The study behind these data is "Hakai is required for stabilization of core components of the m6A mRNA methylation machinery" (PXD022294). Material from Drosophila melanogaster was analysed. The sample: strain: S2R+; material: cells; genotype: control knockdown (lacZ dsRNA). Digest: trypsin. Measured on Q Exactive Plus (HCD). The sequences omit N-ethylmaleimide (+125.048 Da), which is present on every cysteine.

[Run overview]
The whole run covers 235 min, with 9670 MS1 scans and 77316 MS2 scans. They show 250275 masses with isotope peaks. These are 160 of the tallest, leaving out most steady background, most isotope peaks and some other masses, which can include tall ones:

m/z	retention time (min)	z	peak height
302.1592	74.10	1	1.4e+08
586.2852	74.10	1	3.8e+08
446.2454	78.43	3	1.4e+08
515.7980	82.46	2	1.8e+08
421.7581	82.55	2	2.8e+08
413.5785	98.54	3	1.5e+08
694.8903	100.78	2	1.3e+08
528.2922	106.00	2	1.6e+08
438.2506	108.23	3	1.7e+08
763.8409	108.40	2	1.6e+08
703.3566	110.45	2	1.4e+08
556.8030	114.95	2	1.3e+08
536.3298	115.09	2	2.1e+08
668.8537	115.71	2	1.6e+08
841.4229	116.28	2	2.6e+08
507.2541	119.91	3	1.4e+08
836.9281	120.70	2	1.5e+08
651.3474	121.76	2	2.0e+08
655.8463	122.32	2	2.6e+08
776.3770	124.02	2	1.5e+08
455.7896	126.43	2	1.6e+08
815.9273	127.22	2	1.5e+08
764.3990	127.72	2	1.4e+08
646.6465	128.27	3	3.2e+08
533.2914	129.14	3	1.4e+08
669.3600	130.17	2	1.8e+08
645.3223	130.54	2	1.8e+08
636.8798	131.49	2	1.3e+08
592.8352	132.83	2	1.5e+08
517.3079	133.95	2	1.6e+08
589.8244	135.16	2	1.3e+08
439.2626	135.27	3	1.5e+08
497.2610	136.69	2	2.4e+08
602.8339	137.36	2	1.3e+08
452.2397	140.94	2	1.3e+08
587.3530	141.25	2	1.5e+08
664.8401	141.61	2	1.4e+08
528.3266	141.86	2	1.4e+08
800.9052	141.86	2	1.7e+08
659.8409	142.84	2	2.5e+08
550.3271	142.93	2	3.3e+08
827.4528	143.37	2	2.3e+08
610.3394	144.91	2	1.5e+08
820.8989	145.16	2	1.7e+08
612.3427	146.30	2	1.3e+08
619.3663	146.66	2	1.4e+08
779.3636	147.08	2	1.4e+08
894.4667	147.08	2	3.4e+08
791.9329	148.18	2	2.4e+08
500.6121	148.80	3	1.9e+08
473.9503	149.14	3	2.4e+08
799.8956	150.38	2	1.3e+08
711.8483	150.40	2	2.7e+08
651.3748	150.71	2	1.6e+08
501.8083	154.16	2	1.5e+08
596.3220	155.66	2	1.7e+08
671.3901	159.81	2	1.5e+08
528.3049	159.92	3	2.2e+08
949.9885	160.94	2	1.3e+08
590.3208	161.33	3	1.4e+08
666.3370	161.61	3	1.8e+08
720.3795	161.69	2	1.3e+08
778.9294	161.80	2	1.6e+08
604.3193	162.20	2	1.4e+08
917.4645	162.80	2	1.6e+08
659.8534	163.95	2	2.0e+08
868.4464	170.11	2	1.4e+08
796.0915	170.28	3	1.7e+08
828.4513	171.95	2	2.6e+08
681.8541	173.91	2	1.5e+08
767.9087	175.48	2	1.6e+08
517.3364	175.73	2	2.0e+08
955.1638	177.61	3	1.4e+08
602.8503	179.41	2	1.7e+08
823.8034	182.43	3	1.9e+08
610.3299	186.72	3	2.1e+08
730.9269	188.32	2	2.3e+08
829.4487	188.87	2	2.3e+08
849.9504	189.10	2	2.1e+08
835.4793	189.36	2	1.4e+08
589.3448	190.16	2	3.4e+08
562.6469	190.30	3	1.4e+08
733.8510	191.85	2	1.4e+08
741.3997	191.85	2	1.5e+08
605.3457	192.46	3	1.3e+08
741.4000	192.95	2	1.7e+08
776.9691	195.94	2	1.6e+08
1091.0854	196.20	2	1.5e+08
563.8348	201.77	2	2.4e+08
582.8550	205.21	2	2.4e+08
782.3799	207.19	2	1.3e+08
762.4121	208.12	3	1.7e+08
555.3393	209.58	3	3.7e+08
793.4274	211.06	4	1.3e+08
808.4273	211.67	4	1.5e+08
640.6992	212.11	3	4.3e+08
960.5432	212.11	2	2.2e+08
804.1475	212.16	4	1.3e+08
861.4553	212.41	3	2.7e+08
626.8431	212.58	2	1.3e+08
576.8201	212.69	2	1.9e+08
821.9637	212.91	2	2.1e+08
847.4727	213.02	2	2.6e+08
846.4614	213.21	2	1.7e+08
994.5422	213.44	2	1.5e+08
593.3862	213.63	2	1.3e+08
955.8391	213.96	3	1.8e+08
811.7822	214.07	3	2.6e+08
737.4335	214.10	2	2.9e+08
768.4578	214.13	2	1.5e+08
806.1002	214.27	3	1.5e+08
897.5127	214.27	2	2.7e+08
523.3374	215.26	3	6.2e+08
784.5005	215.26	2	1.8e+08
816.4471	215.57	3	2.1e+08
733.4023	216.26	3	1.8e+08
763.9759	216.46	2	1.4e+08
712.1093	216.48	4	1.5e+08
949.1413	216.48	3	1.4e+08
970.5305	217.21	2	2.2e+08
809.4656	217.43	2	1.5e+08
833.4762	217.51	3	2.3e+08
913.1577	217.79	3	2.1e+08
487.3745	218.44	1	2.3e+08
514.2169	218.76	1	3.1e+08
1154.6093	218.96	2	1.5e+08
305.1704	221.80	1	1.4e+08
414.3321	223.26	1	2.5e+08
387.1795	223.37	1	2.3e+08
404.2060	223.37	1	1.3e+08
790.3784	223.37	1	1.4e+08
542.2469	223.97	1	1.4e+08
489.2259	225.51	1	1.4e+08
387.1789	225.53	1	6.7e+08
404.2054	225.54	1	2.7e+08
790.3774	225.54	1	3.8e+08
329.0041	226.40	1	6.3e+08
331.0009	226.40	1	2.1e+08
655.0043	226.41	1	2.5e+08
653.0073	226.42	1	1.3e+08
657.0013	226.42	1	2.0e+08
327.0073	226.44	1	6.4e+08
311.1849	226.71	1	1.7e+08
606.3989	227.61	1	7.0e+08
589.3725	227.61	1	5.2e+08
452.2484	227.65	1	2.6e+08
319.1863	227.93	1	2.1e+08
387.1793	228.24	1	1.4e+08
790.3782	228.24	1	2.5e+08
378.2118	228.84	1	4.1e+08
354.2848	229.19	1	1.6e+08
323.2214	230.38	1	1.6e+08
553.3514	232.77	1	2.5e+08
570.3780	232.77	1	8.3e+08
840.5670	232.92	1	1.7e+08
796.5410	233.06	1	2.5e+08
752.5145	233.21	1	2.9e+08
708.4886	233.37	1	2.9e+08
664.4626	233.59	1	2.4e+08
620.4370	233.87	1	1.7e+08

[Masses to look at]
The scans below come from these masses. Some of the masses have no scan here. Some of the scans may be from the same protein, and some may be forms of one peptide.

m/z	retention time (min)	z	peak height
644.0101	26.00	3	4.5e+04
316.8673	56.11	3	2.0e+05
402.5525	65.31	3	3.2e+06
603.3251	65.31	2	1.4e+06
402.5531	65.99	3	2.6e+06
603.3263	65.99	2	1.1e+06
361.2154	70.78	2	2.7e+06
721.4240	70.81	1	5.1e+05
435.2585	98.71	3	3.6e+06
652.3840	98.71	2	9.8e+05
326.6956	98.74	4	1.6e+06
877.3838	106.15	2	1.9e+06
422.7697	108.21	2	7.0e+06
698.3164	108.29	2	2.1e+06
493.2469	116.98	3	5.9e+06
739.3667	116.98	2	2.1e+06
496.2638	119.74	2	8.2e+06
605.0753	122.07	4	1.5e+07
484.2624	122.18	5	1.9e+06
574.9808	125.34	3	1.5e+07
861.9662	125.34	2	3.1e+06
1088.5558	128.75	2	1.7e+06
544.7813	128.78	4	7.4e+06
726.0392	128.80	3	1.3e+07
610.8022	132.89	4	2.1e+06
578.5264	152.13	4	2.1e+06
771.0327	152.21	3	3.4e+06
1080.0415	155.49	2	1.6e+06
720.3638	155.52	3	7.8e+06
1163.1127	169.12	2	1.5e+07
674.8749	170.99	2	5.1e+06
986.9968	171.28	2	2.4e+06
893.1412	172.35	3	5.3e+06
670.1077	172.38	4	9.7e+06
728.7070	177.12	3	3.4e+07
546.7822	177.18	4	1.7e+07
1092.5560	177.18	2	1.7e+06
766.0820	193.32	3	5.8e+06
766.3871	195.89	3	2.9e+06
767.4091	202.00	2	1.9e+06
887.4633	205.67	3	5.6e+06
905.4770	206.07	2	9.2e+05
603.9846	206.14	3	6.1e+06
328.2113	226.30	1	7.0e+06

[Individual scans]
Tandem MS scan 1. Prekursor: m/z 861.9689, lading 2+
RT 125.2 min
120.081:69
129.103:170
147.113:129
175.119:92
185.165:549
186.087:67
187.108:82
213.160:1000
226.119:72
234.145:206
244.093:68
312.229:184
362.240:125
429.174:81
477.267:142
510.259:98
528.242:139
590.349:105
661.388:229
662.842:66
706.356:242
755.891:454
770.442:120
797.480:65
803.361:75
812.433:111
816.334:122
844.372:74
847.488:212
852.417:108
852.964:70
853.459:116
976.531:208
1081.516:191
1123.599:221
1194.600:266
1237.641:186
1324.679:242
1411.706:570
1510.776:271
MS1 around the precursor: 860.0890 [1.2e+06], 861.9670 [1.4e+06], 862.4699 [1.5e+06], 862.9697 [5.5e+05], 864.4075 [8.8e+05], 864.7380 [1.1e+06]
Labelled peaks: {"y1+": 147.113, "y2+": 234.145, "y3+": 362.240, "y4+": 477.267, "y5+": 590.349, "y6+": 661.388, "y8+": 847.488, "y9+": 976.531, "y10+": 1123.599, "y11+": 1237.641, "y12+": 1324.679, "y12++": 662.842, "y13+": 1411.706, "y13++": 706.356, "y14+": 1510.776, "y14++": 755.891, "y15++": 812.433, "b2+": 213.160, "b3+": 312.229, "y1-H2O+": 129.103, "a2+": 185.165, "parent-H2O++": 852.964, "parent-NH3++": 853.459, "int VS": 187.108, "immonium F": 120.081}
Assignment: VLVSSNFESVALDKSK
Certainty: confident, 99%
Also possible: nothing close
Source protein: Protein disulfide-isomerase (Pdi, P54399)

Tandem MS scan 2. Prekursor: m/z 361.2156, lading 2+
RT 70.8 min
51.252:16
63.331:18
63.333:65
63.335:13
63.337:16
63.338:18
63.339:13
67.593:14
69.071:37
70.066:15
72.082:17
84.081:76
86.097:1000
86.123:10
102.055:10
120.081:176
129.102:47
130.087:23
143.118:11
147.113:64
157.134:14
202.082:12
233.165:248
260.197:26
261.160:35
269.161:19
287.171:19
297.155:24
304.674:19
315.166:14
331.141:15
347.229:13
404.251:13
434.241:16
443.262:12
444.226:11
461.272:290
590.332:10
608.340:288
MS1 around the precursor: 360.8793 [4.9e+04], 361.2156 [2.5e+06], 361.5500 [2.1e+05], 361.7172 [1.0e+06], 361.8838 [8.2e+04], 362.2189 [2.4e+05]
Labelled peaks: {"y1+": 147.113, "y2+": 260.197, "y3+": 347.229, "y4+": 404.251, "y5+": 461.272, "y6+": 608.340, "y6++": 304.674, "b2+": 261.160, "y1-H2O+": 129.102, "y1-NH3+": 130.087, "y5-H2O+": 443.262, "y6-H2O+": 590.332, "b5-H2O+": 444.226, "a2+": 233.165, "int GGS": 202.082, "int GGSI": 315.166, "immonium K-NH3": 84.081, "immonium L/I": 86.097, "immonium F": 120.081}
Assignment: IFGGSIK
Certainty: confident, 99%
Also possible: nothing close
Source protein: Protein disulfide-isomerase (Pdi, P54399)

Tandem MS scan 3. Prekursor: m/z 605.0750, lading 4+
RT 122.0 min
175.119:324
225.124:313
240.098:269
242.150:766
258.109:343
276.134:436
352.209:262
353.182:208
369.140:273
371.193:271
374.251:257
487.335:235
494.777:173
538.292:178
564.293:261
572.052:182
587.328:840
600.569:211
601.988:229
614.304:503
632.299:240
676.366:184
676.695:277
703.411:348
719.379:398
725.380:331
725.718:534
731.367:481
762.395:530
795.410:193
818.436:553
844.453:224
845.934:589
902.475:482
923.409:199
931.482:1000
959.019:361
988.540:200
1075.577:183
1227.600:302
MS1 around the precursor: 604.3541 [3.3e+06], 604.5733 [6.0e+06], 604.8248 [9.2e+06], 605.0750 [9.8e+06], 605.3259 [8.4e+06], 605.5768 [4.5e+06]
Labelled peaks: {"y10+": 1227.600, "y10++": 614.304, "b10-NH3++": 587.328, "parent-H2O++++": 600.569}
Assignment: LKQHLLSQELPEDWDKNPVK
Certainty: possible, 60%
Also possible: nothing close
Source protein: Protein disulfide-isomerase (Pdi, P54399), if the peptide is right

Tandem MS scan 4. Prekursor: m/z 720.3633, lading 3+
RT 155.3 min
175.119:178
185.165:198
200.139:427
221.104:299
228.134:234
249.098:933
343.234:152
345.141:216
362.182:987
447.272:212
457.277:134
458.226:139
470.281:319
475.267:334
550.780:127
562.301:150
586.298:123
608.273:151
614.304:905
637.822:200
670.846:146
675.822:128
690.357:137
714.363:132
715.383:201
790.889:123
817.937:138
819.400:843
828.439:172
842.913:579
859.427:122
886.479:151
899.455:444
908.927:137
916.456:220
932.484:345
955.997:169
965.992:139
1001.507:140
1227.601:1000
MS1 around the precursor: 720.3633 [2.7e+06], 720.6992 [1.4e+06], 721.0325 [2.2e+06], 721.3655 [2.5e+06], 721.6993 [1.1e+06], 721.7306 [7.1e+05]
Labelled peaks: {"y3+": 343.234, "y4+": 457.277, "y7+": 886.479, "y8+": 1001.507, "y10+": 1227.601, "y10++": 614.304, "y11++": 670.846, "y14++": 842.913, "y15++": 899.455, "y16++": 955.997, "b2+": 249.098, "b3+": 362.182, "b4+": 475.267, "b5+": 562.301, "b6+": 690.357, "b7+": 819.400, "b8+": 932.484, "b15++": 908.927, "y13-NH3++": 790.889, "a2+": 221.104, "a4+": 447.272, "parent-H2O+++": 714.363, "int SQE": 345.141, "int LSQE": 458.226}
Assignment: (-17.03)-QHLLSQELPEDWDKNPVK
Certainty: confident, 99%
Also possible: nothing close
Source protein: Protein disulfide-isomerase (Pdi, P54399)

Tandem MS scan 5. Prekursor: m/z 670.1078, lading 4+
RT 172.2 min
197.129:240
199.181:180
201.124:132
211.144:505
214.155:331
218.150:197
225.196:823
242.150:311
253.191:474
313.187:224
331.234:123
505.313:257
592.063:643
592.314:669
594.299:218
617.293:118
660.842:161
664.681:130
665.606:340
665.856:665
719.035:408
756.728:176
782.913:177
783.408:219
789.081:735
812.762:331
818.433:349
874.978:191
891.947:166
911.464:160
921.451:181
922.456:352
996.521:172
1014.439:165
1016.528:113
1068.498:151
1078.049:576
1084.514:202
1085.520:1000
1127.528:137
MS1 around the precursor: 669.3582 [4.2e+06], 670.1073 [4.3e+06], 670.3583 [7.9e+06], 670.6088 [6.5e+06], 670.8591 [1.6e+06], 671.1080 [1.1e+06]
Labelled peaks: {"y2+": 218.150, "y3+": 331.234, "y9+": 1016.528, "y13++": 782.913, "y14++": 818.433, "y15++": 874.978, "y17++": 996.521, "y17+++": 664.681, "y18++": 1078.049, "y18+++": 719.035, "y19+++": 756.728, "y20+++": 789.081, "y20++++": 592.063, "y21+++": 812.762, "b2+": 242.150, "b3+": 313.187, "y2-NH3+": 201.124, "b5-H2O+": 505.313, "b7-H2O+": 783.408, "b8-H2O+": 911.464, "a2+": 214.155, "parent-H2O++++": 665.606, "parent-NH3++++": 665.856, "int PI": 211.144, "int PIYDQ": 617.293, "y20++++ iso1": 592.314}
Assignment: QLAPIYDQLAEKYKDNEDIVIAK
Certainty: confident, 99%
Also possible: nothing close
Source protein: Protein disulfide-isomerase (Pdi, P54399)

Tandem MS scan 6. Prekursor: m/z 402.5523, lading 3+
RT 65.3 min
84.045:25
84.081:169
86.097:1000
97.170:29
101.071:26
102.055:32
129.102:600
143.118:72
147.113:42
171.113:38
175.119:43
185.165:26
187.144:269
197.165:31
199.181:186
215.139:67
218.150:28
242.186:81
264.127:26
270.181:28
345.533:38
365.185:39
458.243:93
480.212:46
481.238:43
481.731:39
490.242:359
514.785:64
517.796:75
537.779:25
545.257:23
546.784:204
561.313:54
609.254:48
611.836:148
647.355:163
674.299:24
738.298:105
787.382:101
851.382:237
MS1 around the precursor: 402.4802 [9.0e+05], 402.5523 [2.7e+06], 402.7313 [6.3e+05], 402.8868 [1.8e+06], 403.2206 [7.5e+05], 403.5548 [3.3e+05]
Labelled peaks: {"y1+": 147.113, "y2+": 218.150, "y3+": 365.185, "y4+": 480.212, "y5+": 609.254, "y6+": 738.298, "y7+": 851.382, "y8++": 490.242, "y9++": 546.784, "y1-H2O+": 129.102, "y5-CH4SO+": 545.257, "y6-CH4SO+": 674.299, "y7-CH4SO+": 787.382, "y8-CH4SO++": 458.243, "y8-H2O++": 481.238, "y8-NH3++": 481.731, "y9-CH4SO++": 514.785, "y9-H2O++": 537.779, "a2+": 199.181, "int IK": 242.186, "immonium E-H2O": 84.045, "immonium K-NH3": 84.081, "immonium L/I": 86.097, "immonium E": 102.055}
Assignment: LIKLEEDM(+15.99)AK
Certainty: confident, 99%
Also possible: nothing close
Source protein: Protein disulfide-isomerase (Pdi, P54399)

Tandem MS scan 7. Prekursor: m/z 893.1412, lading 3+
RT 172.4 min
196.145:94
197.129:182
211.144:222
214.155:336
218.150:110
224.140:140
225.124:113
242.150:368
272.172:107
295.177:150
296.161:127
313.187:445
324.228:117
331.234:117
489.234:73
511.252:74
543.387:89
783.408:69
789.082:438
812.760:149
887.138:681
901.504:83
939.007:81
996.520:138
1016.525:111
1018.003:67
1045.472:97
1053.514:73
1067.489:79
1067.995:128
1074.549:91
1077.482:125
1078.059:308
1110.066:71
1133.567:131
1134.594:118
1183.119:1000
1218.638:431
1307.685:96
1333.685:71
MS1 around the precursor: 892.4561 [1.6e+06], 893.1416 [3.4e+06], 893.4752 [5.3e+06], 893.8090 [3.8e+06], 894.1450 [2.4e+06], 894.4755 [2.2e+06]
Same neutral mass as scan 5, at another charge and at about the same time. The peaks in common include that scan's b3+, y2+, y3+, y9+, y17++, y18++, y20+++ and y21+++.
Labelled peaks: {"y2+": 218.150, "y3+": 331.234, "y5+": 543.387, "y8+": 901.504, "y9+": 1016.525, "y11+": 1307.685, "y16++": 939.007, "y17++": 996.520, "y18++": 1078.059, "y19++": 1134.594, "y20++": 1183.119, "y20+++": 789.082, "y21++": 1218.638, "y21+++": 812.760, "b2+": 242.150, "b3+": 313.187, "b2-H2O+": 224.140, "b2-NH3+": 225.124, "b3-H2O+": 295.177, "b3-NH3+": 296.161, "b7-H2O+": 783.408, "a2+": 214.155, "parent-H2O+++": 887.138, "int PI": 211.144, "int PIYD": 489.234}
Assignment: QLAPIYDQLAEKYKDNEDIVIAK
Certainty: confident, 99%
Also possible: nothing close
Source protein: Protein disulfide-isomerase (Pdi, P54399)

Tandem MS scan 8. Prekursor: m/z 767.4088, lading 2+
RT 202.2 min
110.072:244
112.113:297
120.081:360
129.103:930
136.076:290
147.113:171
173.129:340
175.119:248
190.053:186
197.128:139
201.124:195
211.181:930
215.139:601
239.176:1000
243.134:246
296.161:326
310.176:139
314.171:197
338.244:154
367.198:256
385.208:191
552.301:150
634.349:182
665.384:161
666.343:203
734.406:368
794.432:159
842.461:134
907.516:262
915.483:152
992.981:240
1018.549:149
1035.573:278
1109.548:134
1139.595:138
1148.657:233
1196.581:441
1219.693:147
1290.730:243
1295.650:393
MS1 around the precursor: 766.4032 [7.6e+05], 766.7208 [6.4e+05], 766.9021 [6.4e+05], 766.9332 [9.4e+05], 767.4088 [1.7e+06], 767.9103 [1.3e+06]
Labelled peaks: {"y1+": 147.113, "y10+": 1109.548, "y11+": 1196.581, "y12+": 1295.650, "b2+": 239.176, "b3+": 338.244, "y1-H2O+": 129.103, "a2+": 211.181, "immonium F": 120.081}
Assignment: (+26.02)-VLVSSNFESVALDK
Certainty: unlikely, 30%
Also possible: nothing close
Source protein: Protein disulfide-isomerase (Pdi, P54399), if the peptide is right

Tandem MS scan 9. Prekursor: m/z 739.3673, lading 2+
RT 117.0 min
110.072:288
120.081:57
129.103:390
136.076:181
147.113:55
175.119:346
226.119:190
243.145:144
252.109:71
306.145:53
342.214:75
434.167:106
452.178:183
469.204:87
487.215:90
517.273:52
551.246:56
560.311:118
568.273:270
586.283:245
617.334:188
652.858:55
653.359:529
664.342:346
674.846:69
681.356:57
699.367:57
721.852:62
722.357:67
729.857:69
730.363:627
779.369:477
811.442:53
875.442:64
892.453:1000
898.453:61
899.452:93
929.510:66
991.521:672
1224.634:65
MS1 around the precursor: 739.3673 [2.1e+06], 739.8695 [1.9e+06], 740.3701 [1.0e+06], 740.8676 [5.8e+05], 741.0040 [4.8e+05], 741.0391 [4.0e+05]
Labelled peaks: {"y1+": 175.119, "y4+": 517.273, "y5+": 664.342, "y6+": 779.369, "y7+": 892.453, "y8+": 991.521, "y9++": 560.311, "y10++": 617.334, "y11++": 674.846, "b4+": 487.215, "b5+": 586.283, "b6+": 699.367, "b4-H2O+": 469.204, "b5-H2O+": 568.273, "b6-H2O+": 681.356, "parent-H2O++": 730.363, "int NK": 243.145, "int NKV": 342.214, "immonium F": 120.081}
Assignment: EDNKVIDFNLDR
Certainty: confident, 99%
Also possible: nothing close
Source protein: Protein disulfide-isomerase (Pdi, P54399)

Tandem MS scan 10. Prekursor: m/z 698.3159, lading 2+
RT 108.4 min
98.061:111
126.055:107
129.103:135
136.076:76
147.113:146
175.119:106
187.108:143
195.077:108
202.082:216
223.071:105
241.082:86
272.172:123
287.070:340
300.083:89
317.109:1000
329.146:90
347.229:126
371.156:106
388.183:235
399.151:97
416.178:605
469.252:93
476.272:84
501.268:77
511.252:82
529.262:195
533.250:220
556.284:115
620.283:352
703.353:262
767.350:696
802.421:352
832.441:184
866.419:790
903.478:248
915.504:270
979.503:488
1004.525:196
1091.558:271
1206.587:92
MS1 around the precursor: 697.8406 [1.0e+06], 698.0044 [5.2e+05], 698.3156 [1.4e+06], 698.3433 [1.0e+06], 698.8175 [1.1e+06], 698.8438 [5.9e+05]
Labelled peaks: {"y1+": 147.113, "y3+": 347.229, "y4+": 476.272, "y7+": 832.441, "y8+": 903.478, "y9+": 1004.525, "y10+": 1091.558, "y11+": 1206.587, "y1-H2O+": 129.103, "b2-CH4SO+": 241.082, "b2-H2O+": 287.070}
Assignment: (+42.01)-M(+15.99)DSTANELESIK
Certainty: probable, 90%
Also possible: nothing close
Source protein: Protein disulfide-isomerase (Pdi, P54399)

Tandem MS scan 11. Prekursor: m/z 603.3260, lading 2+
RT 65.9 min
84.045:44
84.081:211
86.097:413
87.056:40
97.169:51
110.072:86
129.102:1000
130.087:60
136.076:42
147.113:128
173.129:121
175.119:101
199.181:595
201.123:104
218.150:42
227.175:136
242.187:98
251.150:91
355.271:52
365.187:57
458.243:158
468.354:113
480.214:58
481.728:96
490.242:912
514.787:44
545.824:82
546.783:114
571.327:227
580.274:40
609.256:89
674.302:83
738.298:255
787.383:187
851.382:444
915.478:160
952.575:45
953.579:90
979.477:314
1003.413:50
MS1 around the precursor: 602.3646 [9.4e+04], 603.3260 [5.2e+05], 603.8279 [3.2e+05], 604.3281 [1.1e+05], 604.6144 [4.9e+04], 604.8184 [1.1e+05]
Same neutral mass as scan 6, in a different charge state. The peaks in common include scan 6's y2+, y3+, y4+, y5+, y6+, y7+, y8++ and y9++.
Labelled peaks: {"y1+": 147.113, "y2+": 218.150, "y3+": 365.187, "y4+": 480.214, "y5+": 609.256, "y6+": 738.298, "y7+": 851.382, "y8+": 979.477, "y8++": 490.242, "y9++": 546.783, "b2+": 227.175, "b3+": 355.271, "b4+": 468.354, "y1-H2O+": 129.102, "y1-NH3+": 130.087, "y2-NH3+": 201.123, "y6-CH4SO+": 674.302, "y7-CH4SO+": 787.383, "y8-CH4SO+": 915.478, "y8-CH4SO++": 458.243, "y8-NH3++": 481.728, "y9-CH4SO++": 514.787, "a2+": 199.181, "parent-CH4SO++": 571.327, "int IK": 242.187, "immonium E-H2O": 84.045, "immonium K-NH3": 84.081, "immonium L/I": 86.097}
Assignment: LIKLEEDM(+15.99)AK
Certainty: confident, 99%
Also possible: nothing close
Source protein: Protein disulfide-isomerase (Pdi, P54399)

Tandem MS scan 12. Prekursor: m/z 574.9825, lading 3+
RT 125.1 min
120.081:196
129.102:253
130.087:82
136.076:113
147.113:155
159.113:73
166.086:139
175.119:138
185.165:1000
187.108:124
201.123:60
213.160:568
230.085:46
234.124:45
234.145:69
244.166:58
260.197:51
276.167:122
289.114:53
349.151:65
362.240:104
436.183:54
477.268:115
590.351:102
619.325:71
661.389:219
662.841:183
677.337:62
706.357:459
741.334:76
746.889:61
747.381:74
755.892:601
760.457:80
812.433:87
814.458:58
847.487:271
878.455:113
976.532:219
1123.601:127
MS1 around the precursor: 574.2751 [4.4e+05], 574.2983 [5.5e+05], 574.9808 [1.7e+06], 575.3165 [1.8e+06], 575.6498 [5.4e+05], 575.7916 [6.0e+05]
Same neutral mass as scan 1, at another charge and at about the same time. Recurring here: that scan's y6+, y8+, y9+, y10+, y12++, y13++, y14++ and y15++.
Labelled peaks: {"y1+": 147.113, "y2+": 234.145, "y3+": 362.240, "y4+": 477.268, "y5+": 590.351, "y6+": 661.389, "y7+": 760.457, "y8+": 847.487, "y9+": 976.532, "y10+": 1123.601, "y11++": 619.325, "y12++": 662.841, "y13++": 706.357, "y14++": 755.892, "y15++": 812.433, "b2+": 213.160, "y1-H2O+": 129.102, "y1-NH3+": 130.087, "y14-H2O++": 746.889, "y14-NH3++": 747.381, "a2+": 185.165, "int VS-CO": 159.113, "int VS": 187.108, "int SSN": 289.114, "int SNF": 349.151, "int SSNF": 436.183, "immonium F": 120.081}
Assignment: VLVSSNFESVALDKSK
Certainty: confident, 99%
Also possible: nothing close
Source protein: Protein disulfide-isomerase (Pdi, P54399)

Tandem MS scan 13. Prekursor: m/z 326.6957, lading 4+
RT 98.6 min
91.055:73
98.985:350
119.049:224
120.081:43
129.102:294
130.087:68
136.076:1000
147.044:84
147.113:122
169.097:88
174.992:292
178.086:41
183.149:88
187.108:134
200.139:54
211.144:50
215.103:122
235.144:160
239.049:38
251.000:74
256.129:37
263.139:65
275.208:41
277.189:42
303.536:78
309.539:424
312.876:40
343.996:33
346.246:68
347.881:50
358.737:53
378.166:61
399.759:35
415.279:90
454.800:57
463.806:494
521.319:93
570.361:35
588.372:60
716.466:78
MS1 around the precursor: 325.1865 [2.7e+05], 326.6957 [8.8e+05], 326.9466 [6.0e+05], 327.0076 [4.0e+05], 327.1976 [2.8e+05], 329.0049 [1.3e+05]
Labelled peaks: {"y1+": 147.113, "y2+": 275.208, "y3+": 346.246, "y5+": 588.372, "y6+": 716.466, "y6++": 358.737, "y7++": 415.279, "y7+++": 277.189, "y8++": 463.806, "y8+++": 309.539, "y9++": 521.319, "y9+++": 347.881, "b2+": 263.139, "b3+": 378.166, "y1-H2O+": 129.102, "y1-NH3+": 130.087, "y5-H2O+": 570.361, "y8-H2O++": 454.800, "a2+": 235.144, "int PL-CO": 183.149, "int VD-CO": 187.108, "int AK": 200.139, "int PL": 211.144, "int VD": 215.103, "immonium Y": 136.076}
Assignment: YVDPLKEIAKK
Certainty: confident, 99%
Also possible: nothing close
Source protein: Protein disulfide-isomerase (Pdi, P54399)

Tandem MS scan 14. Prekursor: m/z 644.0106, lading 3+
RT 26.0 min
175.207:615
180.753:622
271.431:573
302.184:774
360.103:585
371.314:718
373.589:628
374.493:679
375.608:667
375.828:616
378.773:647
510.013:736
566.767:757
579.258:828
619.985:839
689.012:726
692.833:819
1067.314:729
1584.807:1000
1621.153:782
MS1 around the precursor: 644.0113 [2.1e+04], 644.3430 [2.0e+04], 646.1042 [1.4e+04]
Labelled peaks: no assignments
Assignment: no reliable match

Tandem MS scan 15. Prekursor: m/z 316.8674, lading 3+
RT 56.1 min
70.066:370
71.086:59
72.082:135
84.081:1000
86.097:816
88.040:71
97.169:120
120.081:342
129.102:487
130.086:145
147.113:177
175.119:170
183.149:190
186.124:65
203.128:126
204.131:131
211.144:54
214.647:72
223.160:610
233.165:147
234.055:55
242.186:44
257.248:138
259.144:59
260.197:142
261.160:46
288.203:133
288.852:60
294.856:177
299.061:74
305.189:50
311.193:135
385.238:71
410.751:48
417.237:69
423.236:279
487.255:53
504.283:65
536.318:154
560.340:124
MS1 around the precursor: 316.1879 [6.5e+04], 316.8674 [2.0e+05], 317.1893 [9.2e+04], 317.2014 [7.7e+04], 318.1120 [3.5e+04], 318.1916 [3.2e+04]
Labelled peaks: {"y1+": 147.113, "y2+": 260.197, "y4++": 223.160, "y5+": 560.340, "y7++": 410.751, "b4+": 504.283, "y1-H2O+": 129.102, "y1-NH3+": 130.086, "y2-H2O+": 242.186, "y4-NH3++": 214.647, "b2-NH3+": 259.144, "b3-H2O++": 186.124, "b4-NH3+": 487.255, "parent-NH3+++": 311.193, "immonium K-NH3": 84.081, "immonium L/I": 86.097, "immonium D": 88.040, "immonium F": 120.081}
Assignment: KFLDGKLK
Certainty: confident, 99%
Also possible: nothing close
Source protein: Protein disulfide-isomerase (Pdi, P54399)

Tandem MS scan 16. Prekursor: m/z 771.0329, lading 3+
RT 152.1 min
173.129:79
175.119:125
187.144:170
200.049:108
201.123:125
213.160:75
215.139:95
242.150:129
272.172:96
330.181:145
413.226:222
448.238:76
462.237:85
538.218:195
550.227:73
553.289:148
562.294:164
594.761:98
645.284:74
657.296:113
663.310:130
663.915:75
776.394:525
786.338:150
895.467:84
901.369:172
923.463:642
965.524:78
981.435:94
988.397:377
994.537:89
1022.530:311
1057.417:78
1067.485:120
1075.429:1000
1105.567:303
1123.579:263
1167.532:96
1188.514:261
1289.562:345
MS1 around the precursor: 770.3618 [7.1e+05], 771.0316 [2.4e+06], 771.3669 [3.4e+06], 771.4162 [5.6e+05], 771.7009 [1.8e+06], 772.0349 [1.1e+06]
Labelled peaks: {"y1+": 175.119, "y3+": 413.226, "y5+": 657.296, "y6+": 786.338, "y7+": 901.369, "y8+": 988.397, "y9+": 1075.429, "y9++": 538.218, "y10+": 1188.514, "y10++": 594.761, "y11+": 1289.562, "y11++": 645.284, "b4+": 550.227, "b5+": 663.310, "b6+": 776.394, "b7+": 923.463, "b7++": 462.237, "b8+": 1022.530, "b9+": 1123.579, "b9++": 562.294, "y9-H2O+": 1057.417, "b9-H2O+": 1105.567, "b9-H2O++": 553.289, "a7+": 895.467, "a8+": 994.537, "int VT-CO": 173.129, "int TI-CO": 187.144, "int VT": 201.123, "int TI": 215.139}
Assignment: YRDDILFVTISSDEEDHTR
Certainty: confident, 99%
Also possible: nothing close
Source protein: Protein disulfide-isomerase (Pdi, P54399)

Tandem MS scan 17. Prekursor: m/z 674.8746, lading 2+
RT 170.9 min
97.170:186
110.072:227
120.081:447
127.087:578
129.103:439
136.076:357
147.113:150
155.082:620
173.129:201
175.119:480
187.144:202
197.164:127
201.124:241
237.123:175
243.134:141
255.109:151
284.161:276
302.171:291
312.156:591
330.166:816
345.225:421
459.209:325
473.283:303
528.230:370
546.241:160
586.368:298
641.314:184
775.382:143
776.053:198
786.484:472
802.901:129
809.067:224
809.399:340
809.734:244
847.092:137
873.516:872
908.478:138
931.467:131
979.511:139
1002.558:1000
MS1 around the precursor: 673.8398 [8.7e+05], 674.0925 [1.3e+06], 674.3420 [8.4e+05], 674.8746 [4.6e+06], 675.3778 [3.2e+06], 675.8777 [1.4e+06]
Labelled peaks: no assignments
Assignment: none found

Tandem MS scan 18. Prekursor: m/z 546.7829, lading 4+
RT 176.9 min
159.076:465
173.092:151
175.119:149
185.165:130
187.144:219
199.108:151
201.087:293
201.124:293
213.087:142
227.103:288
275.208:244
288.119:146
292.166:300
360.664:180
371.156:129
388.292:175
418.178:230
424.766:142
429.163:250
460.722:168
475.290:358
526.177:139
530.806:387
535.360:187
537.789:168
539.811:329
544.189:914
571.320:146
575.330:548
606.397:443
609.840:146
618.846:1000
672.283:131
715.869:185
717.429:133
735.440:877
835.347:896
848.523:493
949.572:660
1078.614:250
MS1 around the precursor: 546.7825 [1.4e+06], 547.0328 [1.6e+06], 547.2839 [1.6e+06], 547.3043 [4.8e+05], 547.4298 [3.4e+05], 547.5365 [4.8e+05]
Labelled peaks: {"y2+": 275.208, "y3+": 388.292, "y4+": 535.360, "y5+": 606.397, "y6+": 735.440, "y7+": 848.523, "y7++": 424.766, "y8+": 949.572, "y8++": 475.290, "y9+": 1078.614, "y9++": 539.811, "y10++": 575.330, "y11++": 618.846, "b2+": 292.166, "b6++": 360.664, "b7+": 835.347, "b7++": 418.178, "y6-H2O+": 717.429, "y9-H2O++": 530.806, "y11-H2O++": 609.840, "int SA": 159.076, "int AE-CO": 173.092, "int PE-CO": 199.108, "int AE": 201.087, "int LS": 201.124, "int PE": 227.103, "int SAE": 288.119, "int PESD": 429.163, "int PESDD": 544.189}
Assignment: YKPESDDLSAETIEAFLKK
Certainty: confident, 99%
Also possible: nothing close
Source protein: Protein disulfide-isomerase (Pdi, P54399)

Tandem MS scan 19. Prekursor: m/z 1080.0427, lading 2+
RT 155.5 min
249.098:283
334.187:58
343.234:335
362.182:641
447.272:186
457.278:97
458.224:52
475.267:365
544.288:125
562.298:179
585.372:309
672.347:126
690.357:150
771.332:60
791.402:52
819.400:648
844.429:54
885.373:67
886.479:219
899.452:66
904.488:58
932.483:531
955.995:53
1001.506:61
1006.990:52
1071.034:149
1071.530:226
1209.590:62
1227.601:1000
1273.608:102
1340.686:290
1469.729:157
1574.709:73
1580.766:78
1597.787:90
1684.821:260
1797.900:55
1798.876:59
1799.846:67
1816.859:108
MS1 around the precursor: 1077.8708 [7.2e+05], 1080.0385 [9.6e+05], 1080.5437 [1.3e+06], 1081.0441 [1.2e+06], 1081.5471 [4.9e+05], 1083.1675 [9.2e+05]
Same neutral mass as scan 4, in a different charge state and at about the same time. Recurring here: that scan's b8+, y3+, y4+, y7+, y8+, y10+, y15++ and y16++.
Labelled peaks: {"y3+": 343.234, "y4+": 457.278, "y5+": 585.372, "y7+": 886.479, "y8+": 1001.506, "y10+": 1227.601, "y11+": 1340.686, "y12+": 1469.729, "y13+": 1597.787, "y14+": 1684.821, "y15+": 1797.900, "y15++": 899.452, "y16++": 955.995, "b2+": 249.098, "b3+": 362.182, "b4+": 475.267, "b5+": 562.298, "b6+": 690.357, "b7+": 819.400, "b8+": 932.483, "b11+": 1273.608, "b13+": 1574.709, "b15+": 1816.859, "b17++": 1006.990, "y10-H2O+": 1209.590, "y13-NH3+": 1580.766, "b5-H2O+": 544.288, "b6-H2O+": 672.347, "a3+": 334.187, "a4+": 447.272, "a7+": 791.402, "a8+": 904.488, "parent-H2O++": 1071.034, "parent-NH3++": 1071.530, "int LSQE": 458.224, "int PEDWDK": 771.332}
Assignment: (-17.03)-QHLLSQELPEDWDKNPVK
Certainty: confident, 99%
Also possible: nothing close
Source protein: Protein disulfide-isomerase (Pdi, P54399)

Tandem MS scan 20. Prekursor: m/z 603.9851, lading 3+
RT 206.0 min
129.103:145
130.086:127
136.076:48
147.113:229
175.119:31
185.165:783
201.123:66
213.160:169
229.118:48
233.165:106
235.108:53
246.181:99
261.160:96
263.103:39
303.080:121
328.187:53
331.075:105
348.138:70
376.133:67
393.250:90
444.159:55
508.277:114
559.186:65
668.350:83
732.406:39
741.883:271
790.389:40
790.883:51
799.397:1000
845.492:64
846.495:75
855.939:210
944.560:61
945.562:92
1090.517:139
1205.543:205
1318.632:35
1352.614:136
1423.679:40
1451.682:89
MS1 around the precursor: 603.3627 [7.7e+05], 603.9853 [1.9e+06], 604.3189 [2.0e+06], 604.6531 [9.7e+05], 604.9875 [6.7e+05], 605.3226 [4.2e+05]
Labelled peaks: {"y1+": 147.113, "y2+": 246.181, "y3+": 393.250, "y4+": 508.277, "y11++": 668.350, "y12++": 741.883, "y13++": 799.397, "y14++": 855.939, "b2+": 213.160, "b3+": 328.187, "y1-H2O+": 129.103, "y1-NH3+": 130.086, "y13-H2O++": 790.389, "y13-NH3++": 790.883, "a2+": 185.165, "int ID-CO": 201.123, "int ID": 229.118, "int DF-CO": 235.108, "int DF": 263.103}
Assignment: VIDFNLDRTLDDFVK
Certainty: confident, 99%
Also possible: nothing close
Source protein: Protein disulfide-isomerase (Pdi, P54399)

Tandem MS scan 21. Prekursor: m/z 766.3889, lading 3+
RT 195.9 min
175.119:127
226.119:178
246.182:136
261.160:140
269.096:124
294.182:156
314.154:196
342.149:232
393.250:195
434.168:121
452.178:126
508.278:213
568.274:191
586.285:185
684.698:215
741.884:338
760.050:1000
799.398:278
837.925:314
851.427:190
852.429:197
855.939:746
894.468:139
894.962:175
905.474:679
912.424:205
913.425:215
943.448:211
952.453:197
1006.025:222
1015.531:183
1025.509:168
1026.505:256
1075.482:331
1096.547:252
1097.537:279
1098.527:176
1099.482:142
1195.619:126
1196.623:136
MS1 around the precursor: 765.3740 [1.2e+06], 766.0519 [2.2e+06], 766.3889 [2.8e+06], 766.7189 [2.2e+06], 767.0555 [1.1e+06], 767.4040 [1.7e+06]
Labelled peaks: {"y2+": 246.182, "y3+": 393.250, "y4+": 508.278, "y12++": 741.884, "y13++": 799.398, "y14++": 855.939, "y15++": 905.474, "y17+++": 684.698, "b5+": 586.285, "b16++": 952.453, "b5-H2O+": 568.274, "b8-H2O+": 943.448, "parent-H2O+++": 760.050}
Assignment: EDNKVIDFNLDRTLDDFVK with an M+1 precursor
Certainty: probable, 90%
Also possible: nothing close
Source protein: Protein disulfide-isomerase (Pdi, P54399)

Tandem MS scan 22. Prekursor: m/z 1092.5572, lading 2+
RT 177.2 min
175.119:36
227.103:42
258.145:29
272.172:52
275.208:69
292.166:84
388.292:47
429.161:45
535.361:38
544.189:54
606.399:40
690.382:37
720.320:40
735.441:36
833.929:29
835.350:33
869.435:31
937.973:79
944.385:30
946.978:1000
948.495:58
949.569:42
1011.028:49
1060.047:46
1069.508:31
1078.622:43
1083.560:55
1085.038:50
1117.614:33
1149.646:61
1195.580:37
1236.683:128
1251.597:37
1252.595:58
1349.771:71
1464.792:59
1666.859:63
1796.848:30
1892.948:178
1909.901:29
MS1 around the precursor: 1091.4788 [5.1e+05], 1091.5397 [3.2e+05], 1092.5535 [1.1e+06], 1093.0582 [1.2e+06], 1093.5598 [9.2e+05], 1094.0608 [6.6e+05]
Same neutral mass as scan 18, at another charge and at about the same time. The peaks in common include that scan's b7+, y2+, y3+, y4+, y5+, y6+, y8+ and y9+.
Labelled peaks: {"y2+": 275.208, "y3+": 388.292, "y4+": 535.361, "y5+": 606.399, "y6+": 735.441, "y8+": 949.569, "y9+": 1078.622, "y10+": 1149.646, "y11+": 1236.683, "y12+": 1349.771, "y13+": 1464.792, "y15+": 1666.859, "y15++": 833.929, "y17+": 1892.948, "y17++": 946.978, "y18++": 1011.028, "b2+": 292.166, "b6+": 720.320, "b7+": 835.350, "b17+": 1909.901, "y17-H2O++": 937.973, "parent-H2O++": 1083.560, "int PE": 227.103, "int PESD": 429.161, "int PESDD": 544.189}
Assignment: YKPESDDLSAETIEAFLKK
Certainty: confident, 99%
Also possible: nothing close
Source protein: Protein disulfide-isomerase (Pdi, P54399)

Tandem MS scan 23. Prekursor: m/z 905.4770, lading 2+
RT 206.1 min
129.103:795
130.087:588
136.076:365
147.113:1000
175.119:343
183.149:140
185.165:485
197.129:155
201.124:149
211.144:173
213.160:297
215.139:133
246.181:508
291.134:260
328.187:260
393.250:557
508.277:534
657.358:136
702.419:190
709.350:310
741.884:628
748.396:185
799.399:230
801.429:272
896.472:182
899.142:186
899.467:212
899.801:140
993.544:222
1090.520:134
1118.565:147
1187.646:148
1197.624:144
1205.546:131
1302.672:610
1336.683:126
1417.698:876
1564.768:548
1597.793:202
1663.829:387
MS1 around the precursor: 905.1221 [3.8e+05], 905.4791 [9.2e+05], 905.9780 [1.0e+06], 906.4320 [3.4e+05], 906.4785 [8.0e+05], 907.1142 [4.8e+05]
The same neutral mass as scan 20, in a different charge state and at about the same time. The peaks in common include scan 20's b2+, b3+, y1+, y2+, y3+, y4+, y12++ and y13++.
Labelled peaks: {"y1+": 147.113, "y2+": 246.181, "y3+": 393.250, "y4+": 508.277, "y8+": 993.544, "y12++": 741.884, "y13+": 1597.793, "y13++": 799.399, "b2+": 213.160, "b3+": 328.187, "b10+": 1187.646, "b11+": 1302.672, "b12+": 1417.698, "b12++": 709.350, "b13+": 1564.768, "b14+": 1663.829, "y1-H2O+": 129.103, "y1-NH3+": 130.087, "a2+": 185.165, "parent-H2O++": 896.472, "int TL-H2O": 197.129, "int TL": 215.139}
Assignment: VIDFNLDRTLDDFVK
Certainty: confident, 99%
Also possible: nothing close
Source protein: Protein disulfide-isomerase (Pdi, P54399)

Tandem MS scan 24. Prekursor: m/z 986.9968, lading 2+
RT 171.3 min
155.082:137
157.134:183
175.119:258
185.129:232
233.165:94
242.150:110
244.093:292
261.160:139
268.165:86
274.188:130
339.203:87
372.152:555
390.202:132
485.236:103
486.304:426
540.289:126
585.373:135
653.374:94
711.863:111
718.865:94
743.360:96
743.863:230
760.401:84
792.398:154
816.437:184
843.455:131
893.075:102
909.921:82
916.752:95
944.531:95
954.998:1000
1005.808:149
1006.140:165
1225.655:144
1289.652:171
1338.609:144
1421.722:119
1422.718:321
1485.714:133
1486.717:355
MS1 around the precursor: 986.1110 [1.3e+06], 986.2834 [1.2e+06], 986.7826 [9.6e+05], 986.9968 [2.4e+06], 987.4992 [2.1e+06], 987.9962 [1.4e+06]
Labelled peaks: {"y1+": 175.119, "y4+": 486.304, "y5+": 585.373, "y7+": 843.455, "y11+": 1289.652, "y12++": 718.865, "y13++": 792.398, "b2+": 261.160, "b3+": 390.202, "y11-CH4SO+": 1225.655, "y13-CH4SO++": 760.401, "a2+": 233.165, "parent-CH4SO++": 954.998}
Assignment: IFEFFGM(+15.99)NKEEVPTIR
Certainty: confident, 99%
Also possible: nothing close
Source protein: Protein disulfide-isomerase (Pdi, P54399)

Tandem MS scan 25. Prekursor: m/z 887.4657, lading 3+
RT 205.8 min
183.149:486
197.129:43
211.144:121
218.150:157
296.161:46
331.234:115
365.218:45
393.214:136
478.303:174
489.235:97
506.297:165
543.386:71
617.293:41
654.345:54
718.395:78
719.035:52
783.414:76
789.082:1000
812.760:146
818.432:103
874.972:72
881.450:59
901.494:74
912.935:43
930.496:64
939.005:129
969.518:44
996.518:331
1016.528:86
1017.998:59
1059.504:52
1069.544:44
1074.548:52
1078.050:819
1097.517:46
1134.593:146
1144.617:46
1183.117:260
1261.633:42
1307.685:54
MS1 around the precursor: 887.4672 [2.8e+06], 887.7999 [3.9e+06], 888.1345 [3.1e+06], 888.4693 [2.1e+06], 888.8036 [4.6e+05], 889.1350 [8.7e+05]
Relative to scan 7, the neutral mass is about 17.03 Da lighter. Shared peaks include scan 7's y11+, y16++, y17++, y18++, y19++, y20++, y20+++ and y21+++. Shifted by that mass: scan 7's b3+ to 296.161.
Labelled peaks: {"y2+": 218.150, "y3+": 331.234, "y5+": 543.386, "y8+": 901.494, "y9+": 1016.528, "y10+": 1144.617, "y11+": 1307.685, "y11++": 654.345, "y12++": 718.395, "y14++": 818.432, "y15++": 874.972, "y16++": 939.005, "y17++": 996.518, "y18++": 1078.050, "y19++": 1134.593, "y20++": 1183.117, "y20+++": 789.082, "y21+++": 812.760, "b3+": 296.161, "b4+": 393.214, "b5+": 506.297, "b18++": 1059.504, "y16-NH3++": 930.496, "y18-NH3++": 1069.544, "a2+": 197.129, "a4+": 365.218, "a5+": 478.303, "int PI-CO": 183.149, "int PI": 211.144, "int PIYD": 489.235, "int PIYDQ": 617.293}
Assignment: (-17.03)-QLAPIYDQLAEKYKDNEDIVIAK
Certainty: confident, 99%
Also possible: nothing close
Source protein: Protein disulfide-isomerase (Pdi, P54399)

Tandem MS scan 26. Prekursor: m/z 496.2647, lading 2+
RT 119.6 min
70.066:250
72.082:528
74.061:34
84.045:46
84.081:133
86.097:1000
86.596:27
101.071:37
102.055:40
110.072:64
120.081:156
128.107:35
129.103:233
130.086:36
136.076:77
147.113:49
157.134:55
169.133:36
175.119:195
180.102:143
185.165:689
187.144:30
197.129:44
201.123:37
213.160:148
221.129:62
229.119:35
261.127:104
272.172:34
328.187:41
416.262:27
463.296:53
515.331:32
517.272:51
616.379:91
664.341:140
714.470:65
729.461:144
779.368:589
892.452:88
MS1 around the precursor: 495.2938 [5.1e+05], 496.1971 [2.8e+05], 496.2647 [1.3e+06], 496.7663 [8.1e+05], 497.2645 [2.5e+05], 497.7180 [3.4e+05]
Relative to scan 9, the neutral mass is about 486.21 Da lighter. The peaks in common include scan 9's y1+, y4+, y5+, y6+ and y7+. Moved by the same mass: that scan's b6+ to 213.160 (b2+ here).
Labelled peaks: {"y1+": 175.119, "y4+": 517.272, "y5+": 664.341, "y6+": 779.368, "y7+": 892.452, "b2+": 213.160, "b3+": 328.187, "a2+": 185.165, "int ID-CO": 201.123, "int ID": 229.119, "immonium V": 72.082, "immonium L/I": 86.097, "immonium F": 120.081}
Assignment: VIDFNLDR
Certainty: confident, 99%
Also possible: nothing close
Source protein: Protein disulfide-isomerase (Pdi, P54399)

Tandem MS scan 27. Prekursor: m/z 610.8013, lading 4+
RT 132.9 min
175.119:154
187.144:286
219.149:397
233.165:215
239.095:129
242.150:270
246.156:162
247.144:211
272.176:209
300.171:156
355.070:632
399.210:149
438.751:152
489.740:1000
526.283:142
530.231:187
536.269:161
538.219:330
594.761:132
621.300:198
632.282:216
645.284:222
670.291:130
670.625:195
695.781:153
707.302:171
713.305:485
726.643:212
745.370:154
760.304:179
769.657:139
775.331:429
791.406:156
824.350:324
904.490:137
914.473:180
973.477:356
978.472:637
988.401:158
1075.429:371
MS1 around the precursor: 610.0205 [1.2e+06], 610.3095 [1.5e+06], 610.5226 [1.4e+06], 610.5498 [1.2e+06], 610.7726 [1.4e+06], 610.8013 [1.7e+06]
Labelled peaks: {"y1+": 175.119, "y8+": 988.401, "y9+": 1075.429, "y9++": 538.219, "y10++": 594.761, "y11++": 645.284, "b6+": 791.406, "b7+": 904.490, "b8++": 526.283}
Assignment: KYRDDILFVTISSDEEDHTR with an M+1 precursor
Certainty: probable, 90%
Also possible: nothing close
Source protein: Protein disulfide-isomerase (Pdi, P54399)

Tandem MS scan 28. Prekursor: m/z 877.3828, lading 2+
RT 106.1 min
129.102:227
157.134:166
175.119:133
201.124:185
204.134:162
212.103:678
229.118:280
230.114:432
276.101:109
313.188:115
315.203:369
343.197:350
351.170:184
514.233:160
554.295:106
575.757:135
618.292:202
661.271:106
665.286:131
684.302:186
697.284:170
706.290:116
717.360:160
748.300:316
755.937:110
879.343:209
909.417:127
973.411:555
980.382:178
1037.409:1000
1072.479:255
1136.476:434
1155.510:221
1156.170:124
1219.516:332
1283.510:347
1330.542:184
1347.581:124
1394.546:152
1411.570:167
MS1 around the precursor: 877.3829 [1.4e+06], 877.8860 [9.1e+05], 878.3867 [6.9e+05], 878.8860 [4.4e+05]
Labelled peaks: no assignments
Assignment: none found

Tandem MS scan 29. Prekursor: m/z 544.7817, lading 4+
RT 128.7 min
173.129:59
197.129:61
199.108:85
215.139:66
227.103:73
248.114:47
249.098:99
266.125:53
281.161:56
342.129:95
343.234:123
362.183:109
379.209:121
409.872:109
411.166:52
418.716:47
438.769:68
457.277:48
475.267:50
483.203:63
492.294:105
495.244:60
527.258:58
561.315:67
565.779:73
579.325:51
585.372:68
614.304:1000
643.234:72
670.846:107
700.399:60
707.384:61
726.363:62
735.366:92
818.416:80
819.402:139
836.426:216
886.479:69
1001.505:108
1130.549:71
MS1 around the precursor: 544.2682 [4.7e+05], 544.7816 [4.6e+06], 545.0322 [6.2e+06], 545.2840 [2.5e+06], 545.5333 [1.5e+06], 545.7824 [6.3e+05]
Relative to scan 19, the neutral mass is about 17.03 Da heavier. Recurring here: that scan's y3+, y4+, y5+, y7+ and y8+. Shifted by that mass: that scan's b2+ to 266.125, b3+ to 379.209, b4+ to 492.294, b5+ to 579.325, b6+ to 707.384.
Labelled peaks: {"y3+": 343.234, "y4+": 457.277, "y5+": 585.372, "y6+": 700.399, "y7+": 886.479, "y8+": 1001.505, "y9+": 1130.549, "y9++": 565.779, "y10++": 614.304, "y10+++": 409.872, "y11++": 670.846, "y12++": 735.366, "b2+": 266.125, "b3+": 379.209, "b4+": 492.294, "b5+": 579.325, "b6+": 707.384, "b7+": 836.426, "b7++": 418.716, "y12-H2O++": 726.363, "b2-H2O+": 248.114, "b2-NH3+": 249.098, "b3-NH3+": 362.183, "b5-H2O+": 561.315, "b5-H2O++": 281.161, "b7-H2O+": 818.416, "b7-NH3+": 819.402, "int PV": 197.129, "int PE-CO": 199.108, "int PE": 227.103, "int PED": 342.129, "int PEDWD": 643.234}
Assignment: QHLLSQELPEDWDKNPVK
Certainty: confident, 99%
Also possible: nothing close
Source protein: Protein disulfide-isomerase (Pdi, P54399)

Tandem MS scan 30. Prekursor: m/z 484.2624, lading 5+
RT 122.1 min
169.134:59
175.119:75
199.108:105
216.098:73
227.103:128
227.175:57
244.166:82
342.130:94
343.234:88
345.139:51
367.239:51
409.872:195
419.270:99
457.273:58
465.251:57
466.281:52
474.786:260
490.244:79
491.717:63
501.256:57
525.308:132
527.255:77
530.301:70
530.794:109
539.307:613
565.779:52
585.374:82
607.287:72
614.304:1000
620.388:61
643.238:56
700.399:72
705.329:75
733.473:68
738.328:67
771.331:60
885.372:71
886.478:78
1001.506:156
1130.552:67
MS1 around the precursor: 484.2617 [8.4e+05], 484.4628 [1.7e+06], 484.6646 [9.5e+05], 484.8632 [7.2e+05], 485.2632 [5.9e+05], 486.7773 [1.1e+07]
Against scan 29, this peptide measures about 241.18 Da heavier. Shared peaks include scan 29's y5+, y6+, y7+, y8+, y9+, y9++, y10++ and y10+++. Moved by the same mass, divided by the ion's charge: scan 29's b3+ to 620.388 (b5+ here), b4+ to 733.473 (b6+ here), b7++ to 539.307 (b9++ here).
Labelled peaks: {"y3+": 343.234, "y4+": 457.273, "y5+": 585.374, "y6+": 700.399, "y7+": 886.478, "y8+": 1001.506, "y8++": 501.256, "y9+": 1130.552, "y9++": 565.779, "y10++": 614.304, "y10+++": 409.872, "b5+": 620.388, "b6+": 733.473, "b6++": 367.239, "b8++": 474.786, "b9++": 539.307, "b9-H2O++": 530.301, "b9-NH3++": 530.794, "int PE-CO": 199.108, "int SQ": 216.098, "int PE": 227.103, "int LL": 227.175, "int PED": 342.130, "int SQE": 345.139, "int PEDWD": 643.238, "int PEDWDK": 771.331}
Assignment: LKQHLLSQELPEDWDKNPVK
Certainty: confident, 99%
Also possible: nothing close
Source protein: Protein disulfide-isomerase (Pdi, P54399)

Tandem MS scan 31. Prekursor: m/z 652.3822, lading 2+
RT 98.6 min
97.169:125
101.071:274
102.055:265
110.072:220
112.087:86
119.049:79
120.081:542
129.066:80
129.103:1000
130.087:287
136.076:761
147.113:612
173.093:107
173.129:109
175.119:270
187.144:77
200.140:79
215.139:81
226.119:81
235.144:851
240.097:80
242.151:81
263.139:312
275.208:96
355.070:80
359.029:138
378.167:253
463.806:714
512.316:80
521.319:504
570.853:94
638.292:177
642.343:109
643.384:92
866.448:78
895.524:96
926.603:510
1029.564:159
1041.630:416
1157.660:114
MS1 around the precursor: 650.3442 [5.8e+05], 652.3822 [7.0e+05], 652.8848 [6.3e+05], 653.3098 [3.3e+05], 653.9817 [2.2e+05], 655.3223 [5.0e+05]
The same neutral mass as scan 13, in a different charge state and at about the same time. Recurring here: scan 13's b2+, b3+, y1+, y2+, y8++ and y9++.
Labelled peaks: {"y1+": 147.113, "y2+": 275.208, "y8+": 926.603, "y8++": 463.806, "y9+": 1041.630, "y9++": 521.319, "y10++": 570.853, "b2+": 263.139, "b3+": 378.167, "b9+": 1029.564, "b10+": 1157.660, "y1-H2O+": 129.103, "y1-NH3+": 130.087, "y9-H2O++": 512.316, "a2+": 235.144, "parent-H2O++": 643.384, "int AK": 200.140, "immonium E": 102.055, "immonium Y": 136.076}
Assignment: YVDPLKEIAKK
Certainty: confident, 99%
Also possible: nothing close
Source protein: Protein disulfide-isomerase (Pdi, P54399)

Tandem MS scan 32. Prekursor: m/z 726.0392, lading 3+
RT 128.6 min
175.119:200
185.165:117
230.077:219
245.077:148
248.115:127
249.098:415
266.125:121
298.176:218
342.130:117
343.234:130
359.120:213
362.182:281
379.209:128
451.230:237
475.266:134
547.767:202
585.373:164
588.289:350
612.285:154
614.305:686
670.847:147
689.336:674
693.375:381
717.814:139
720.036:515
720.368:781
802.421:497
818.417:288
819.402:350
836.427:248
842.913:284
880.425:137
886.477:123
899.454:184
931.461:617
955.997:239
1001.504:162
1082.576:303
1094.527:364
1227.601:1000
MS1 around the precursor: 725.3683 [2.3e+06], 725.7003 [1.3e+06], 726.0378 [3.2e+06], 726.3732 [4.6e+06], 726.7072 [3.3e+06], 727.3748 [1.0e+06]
The same neutral mass as scan 29, at another charge and at about the same time. The peaks in common include that scan's b3+, b7+, y3+, y5+, y7+, y8+, y10++ and y11++.
Labelled peaks: {"y3+": 343.234, "y5+": 585.373, "y7+": 886.477, "y8+": 1001.504, "y10+": 1227.601, "y10++": 614.305, "y11++": 670.847, "y14++": 842.913, "y15++": 899.454, "y16++": 955.997, "b2+": 266.125, "b3+": 379.209, "b7+": 836.427, "b2-H2O+": 248.115, "b2-NH3+": 249.098, "b3-NH3+": 362.182, "b7-H2O+": 818.417, "b7-NH3+": 819.402, "parent-H2O+++": 720.036, "parent-NH3+++": 720.368, "int ED": 245.077, "int PED": 342.130}
Assignment: QHLLSQELPEDWDKNPVK
Certainty: confident, 99%
Also possible: nothing close
Source protein: Protein disulfide-isomerase (Pdi, P54399)

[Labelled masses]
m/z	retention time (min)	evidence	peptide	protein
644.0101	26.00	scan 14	unassigned	-
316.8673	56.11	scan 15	KFLDGKLK	Pdi
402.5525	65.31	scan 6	LIKLEEDM(+15.99)AK	Pdi
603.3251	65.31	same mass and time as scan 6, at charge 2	LIKLEEDM(+15.99)AK	Pdi
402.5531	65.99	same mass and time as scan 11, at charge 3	LIKLEEDM(+15.99)AK	Pdi
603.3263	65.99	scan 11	LIKLEEDM(+15.99)AK	Pdi
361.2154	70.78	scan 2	IFGGSIK	Pdi
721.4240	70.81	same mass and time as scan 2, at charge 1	IFGGSIK	Pdi
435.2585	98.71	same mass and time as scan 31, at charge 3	YVDPLKEIAKK	Pdi
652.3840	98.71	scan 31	YVDPLKEIAKK	Pdi
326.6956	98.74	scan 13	YVDPLKEIAKK	Pdi
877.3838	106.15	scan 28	unassigned	-
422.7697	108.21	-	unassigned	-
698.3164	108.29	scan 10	(+42.01)-M(+15.99)DSTANELESIK	Pdi
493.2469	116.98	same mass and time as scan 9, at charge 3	EDNKVIDFNLDR	Pdi
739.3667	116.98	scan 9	EDNKVIDFNLDR	Pdi
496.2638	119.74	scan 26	VIDFNLDR	Pdi
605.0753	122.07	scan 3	LKQHLLSQELPEDWDKNPVK (uncertain)	Pdi, if the peptide is right
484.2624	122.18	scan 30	LKQHLLSQELPEDWDKNPVK	Pdi
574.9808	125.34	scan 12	VLVSSNFESVALDKSK	Pdi
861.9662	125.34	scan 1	VLVSSNFESVALDKSK	Pdi
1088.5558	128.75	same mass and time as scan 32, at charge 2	QHLLSQELPEDWDKNPVK	Pdi
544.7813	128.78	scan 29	QHLLSQELPEDWDKNPVK	Pdi
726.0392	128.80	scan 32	QHLLSQELPEDWDKNPVK	Pdi
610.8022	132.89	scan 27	KYRDDILFVTISSDEEDHTR with an M+1 precursor	Pdi
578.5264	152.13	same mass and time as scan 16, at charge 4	YRDDILFVTISSDEEDHTR	Pdi
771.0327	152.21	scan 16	YRDDILFVTISSDEEDHTR	Pdi
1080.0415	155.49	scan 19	(-17.03)-QHLLSQELPEDWDKNPVK	Pdi
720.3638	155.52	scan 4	(-17.03)-QHLLSQELPEDWDKNPVK	Pdi
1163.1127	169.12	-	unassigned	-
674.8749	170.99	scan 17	unassigned	-
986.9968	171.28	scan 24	IFEFFGM(+15.99)NKEEVPTIR	Pdi
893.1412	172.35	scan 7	QLAPIYDQLAEKYKDNEDIVIAK	Pdi
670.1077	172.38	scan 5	QLAPIYDQLAEKYKDNEDIVIAK	Pdi
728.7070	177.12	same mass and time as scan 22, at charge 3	YKPESDDLSAETIEAFLKK	Pdi
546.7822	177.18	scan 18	YKPESDDLSAETIEAFLKK	Pdi
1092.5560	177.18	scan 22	YKPESDDLSAETIEAFLKK	Pdi
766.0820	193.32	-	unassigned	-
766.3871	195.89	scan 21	EDNKVIDFNLDRTLDDFVK with an M+1 precursor	Pdi
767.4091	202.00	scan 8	(+26.02)-VLVSSNFESVALDK (only a guess)	Pdi, if the peptide is right
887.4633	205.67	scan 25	(-17.03)-QLAPIYDQLAEKYKDNEDIVIAK	Pdi
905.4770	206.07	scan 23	VIDFNLDRTLDDFVK	Pdi
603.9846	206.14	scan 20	VIDFNLDRTLDDFVK	Pdi
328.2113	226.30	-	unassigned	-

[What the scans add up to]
- Scans 1, 2, 4, 5, 6, 7, 9, 10, 11, 12, 13, 15, 16, 18, 19, 20, 21, 22, 23, 24, 25, 26, 27, 29, 30, 31 and 32: 17 peptides of Protein disulfide-isomerase (Pdi, P54399). These scans cover residues 248-254, 271-386, 402-436 and 449-467 of its 496 residues. Scans 3 and 8 may belong here too.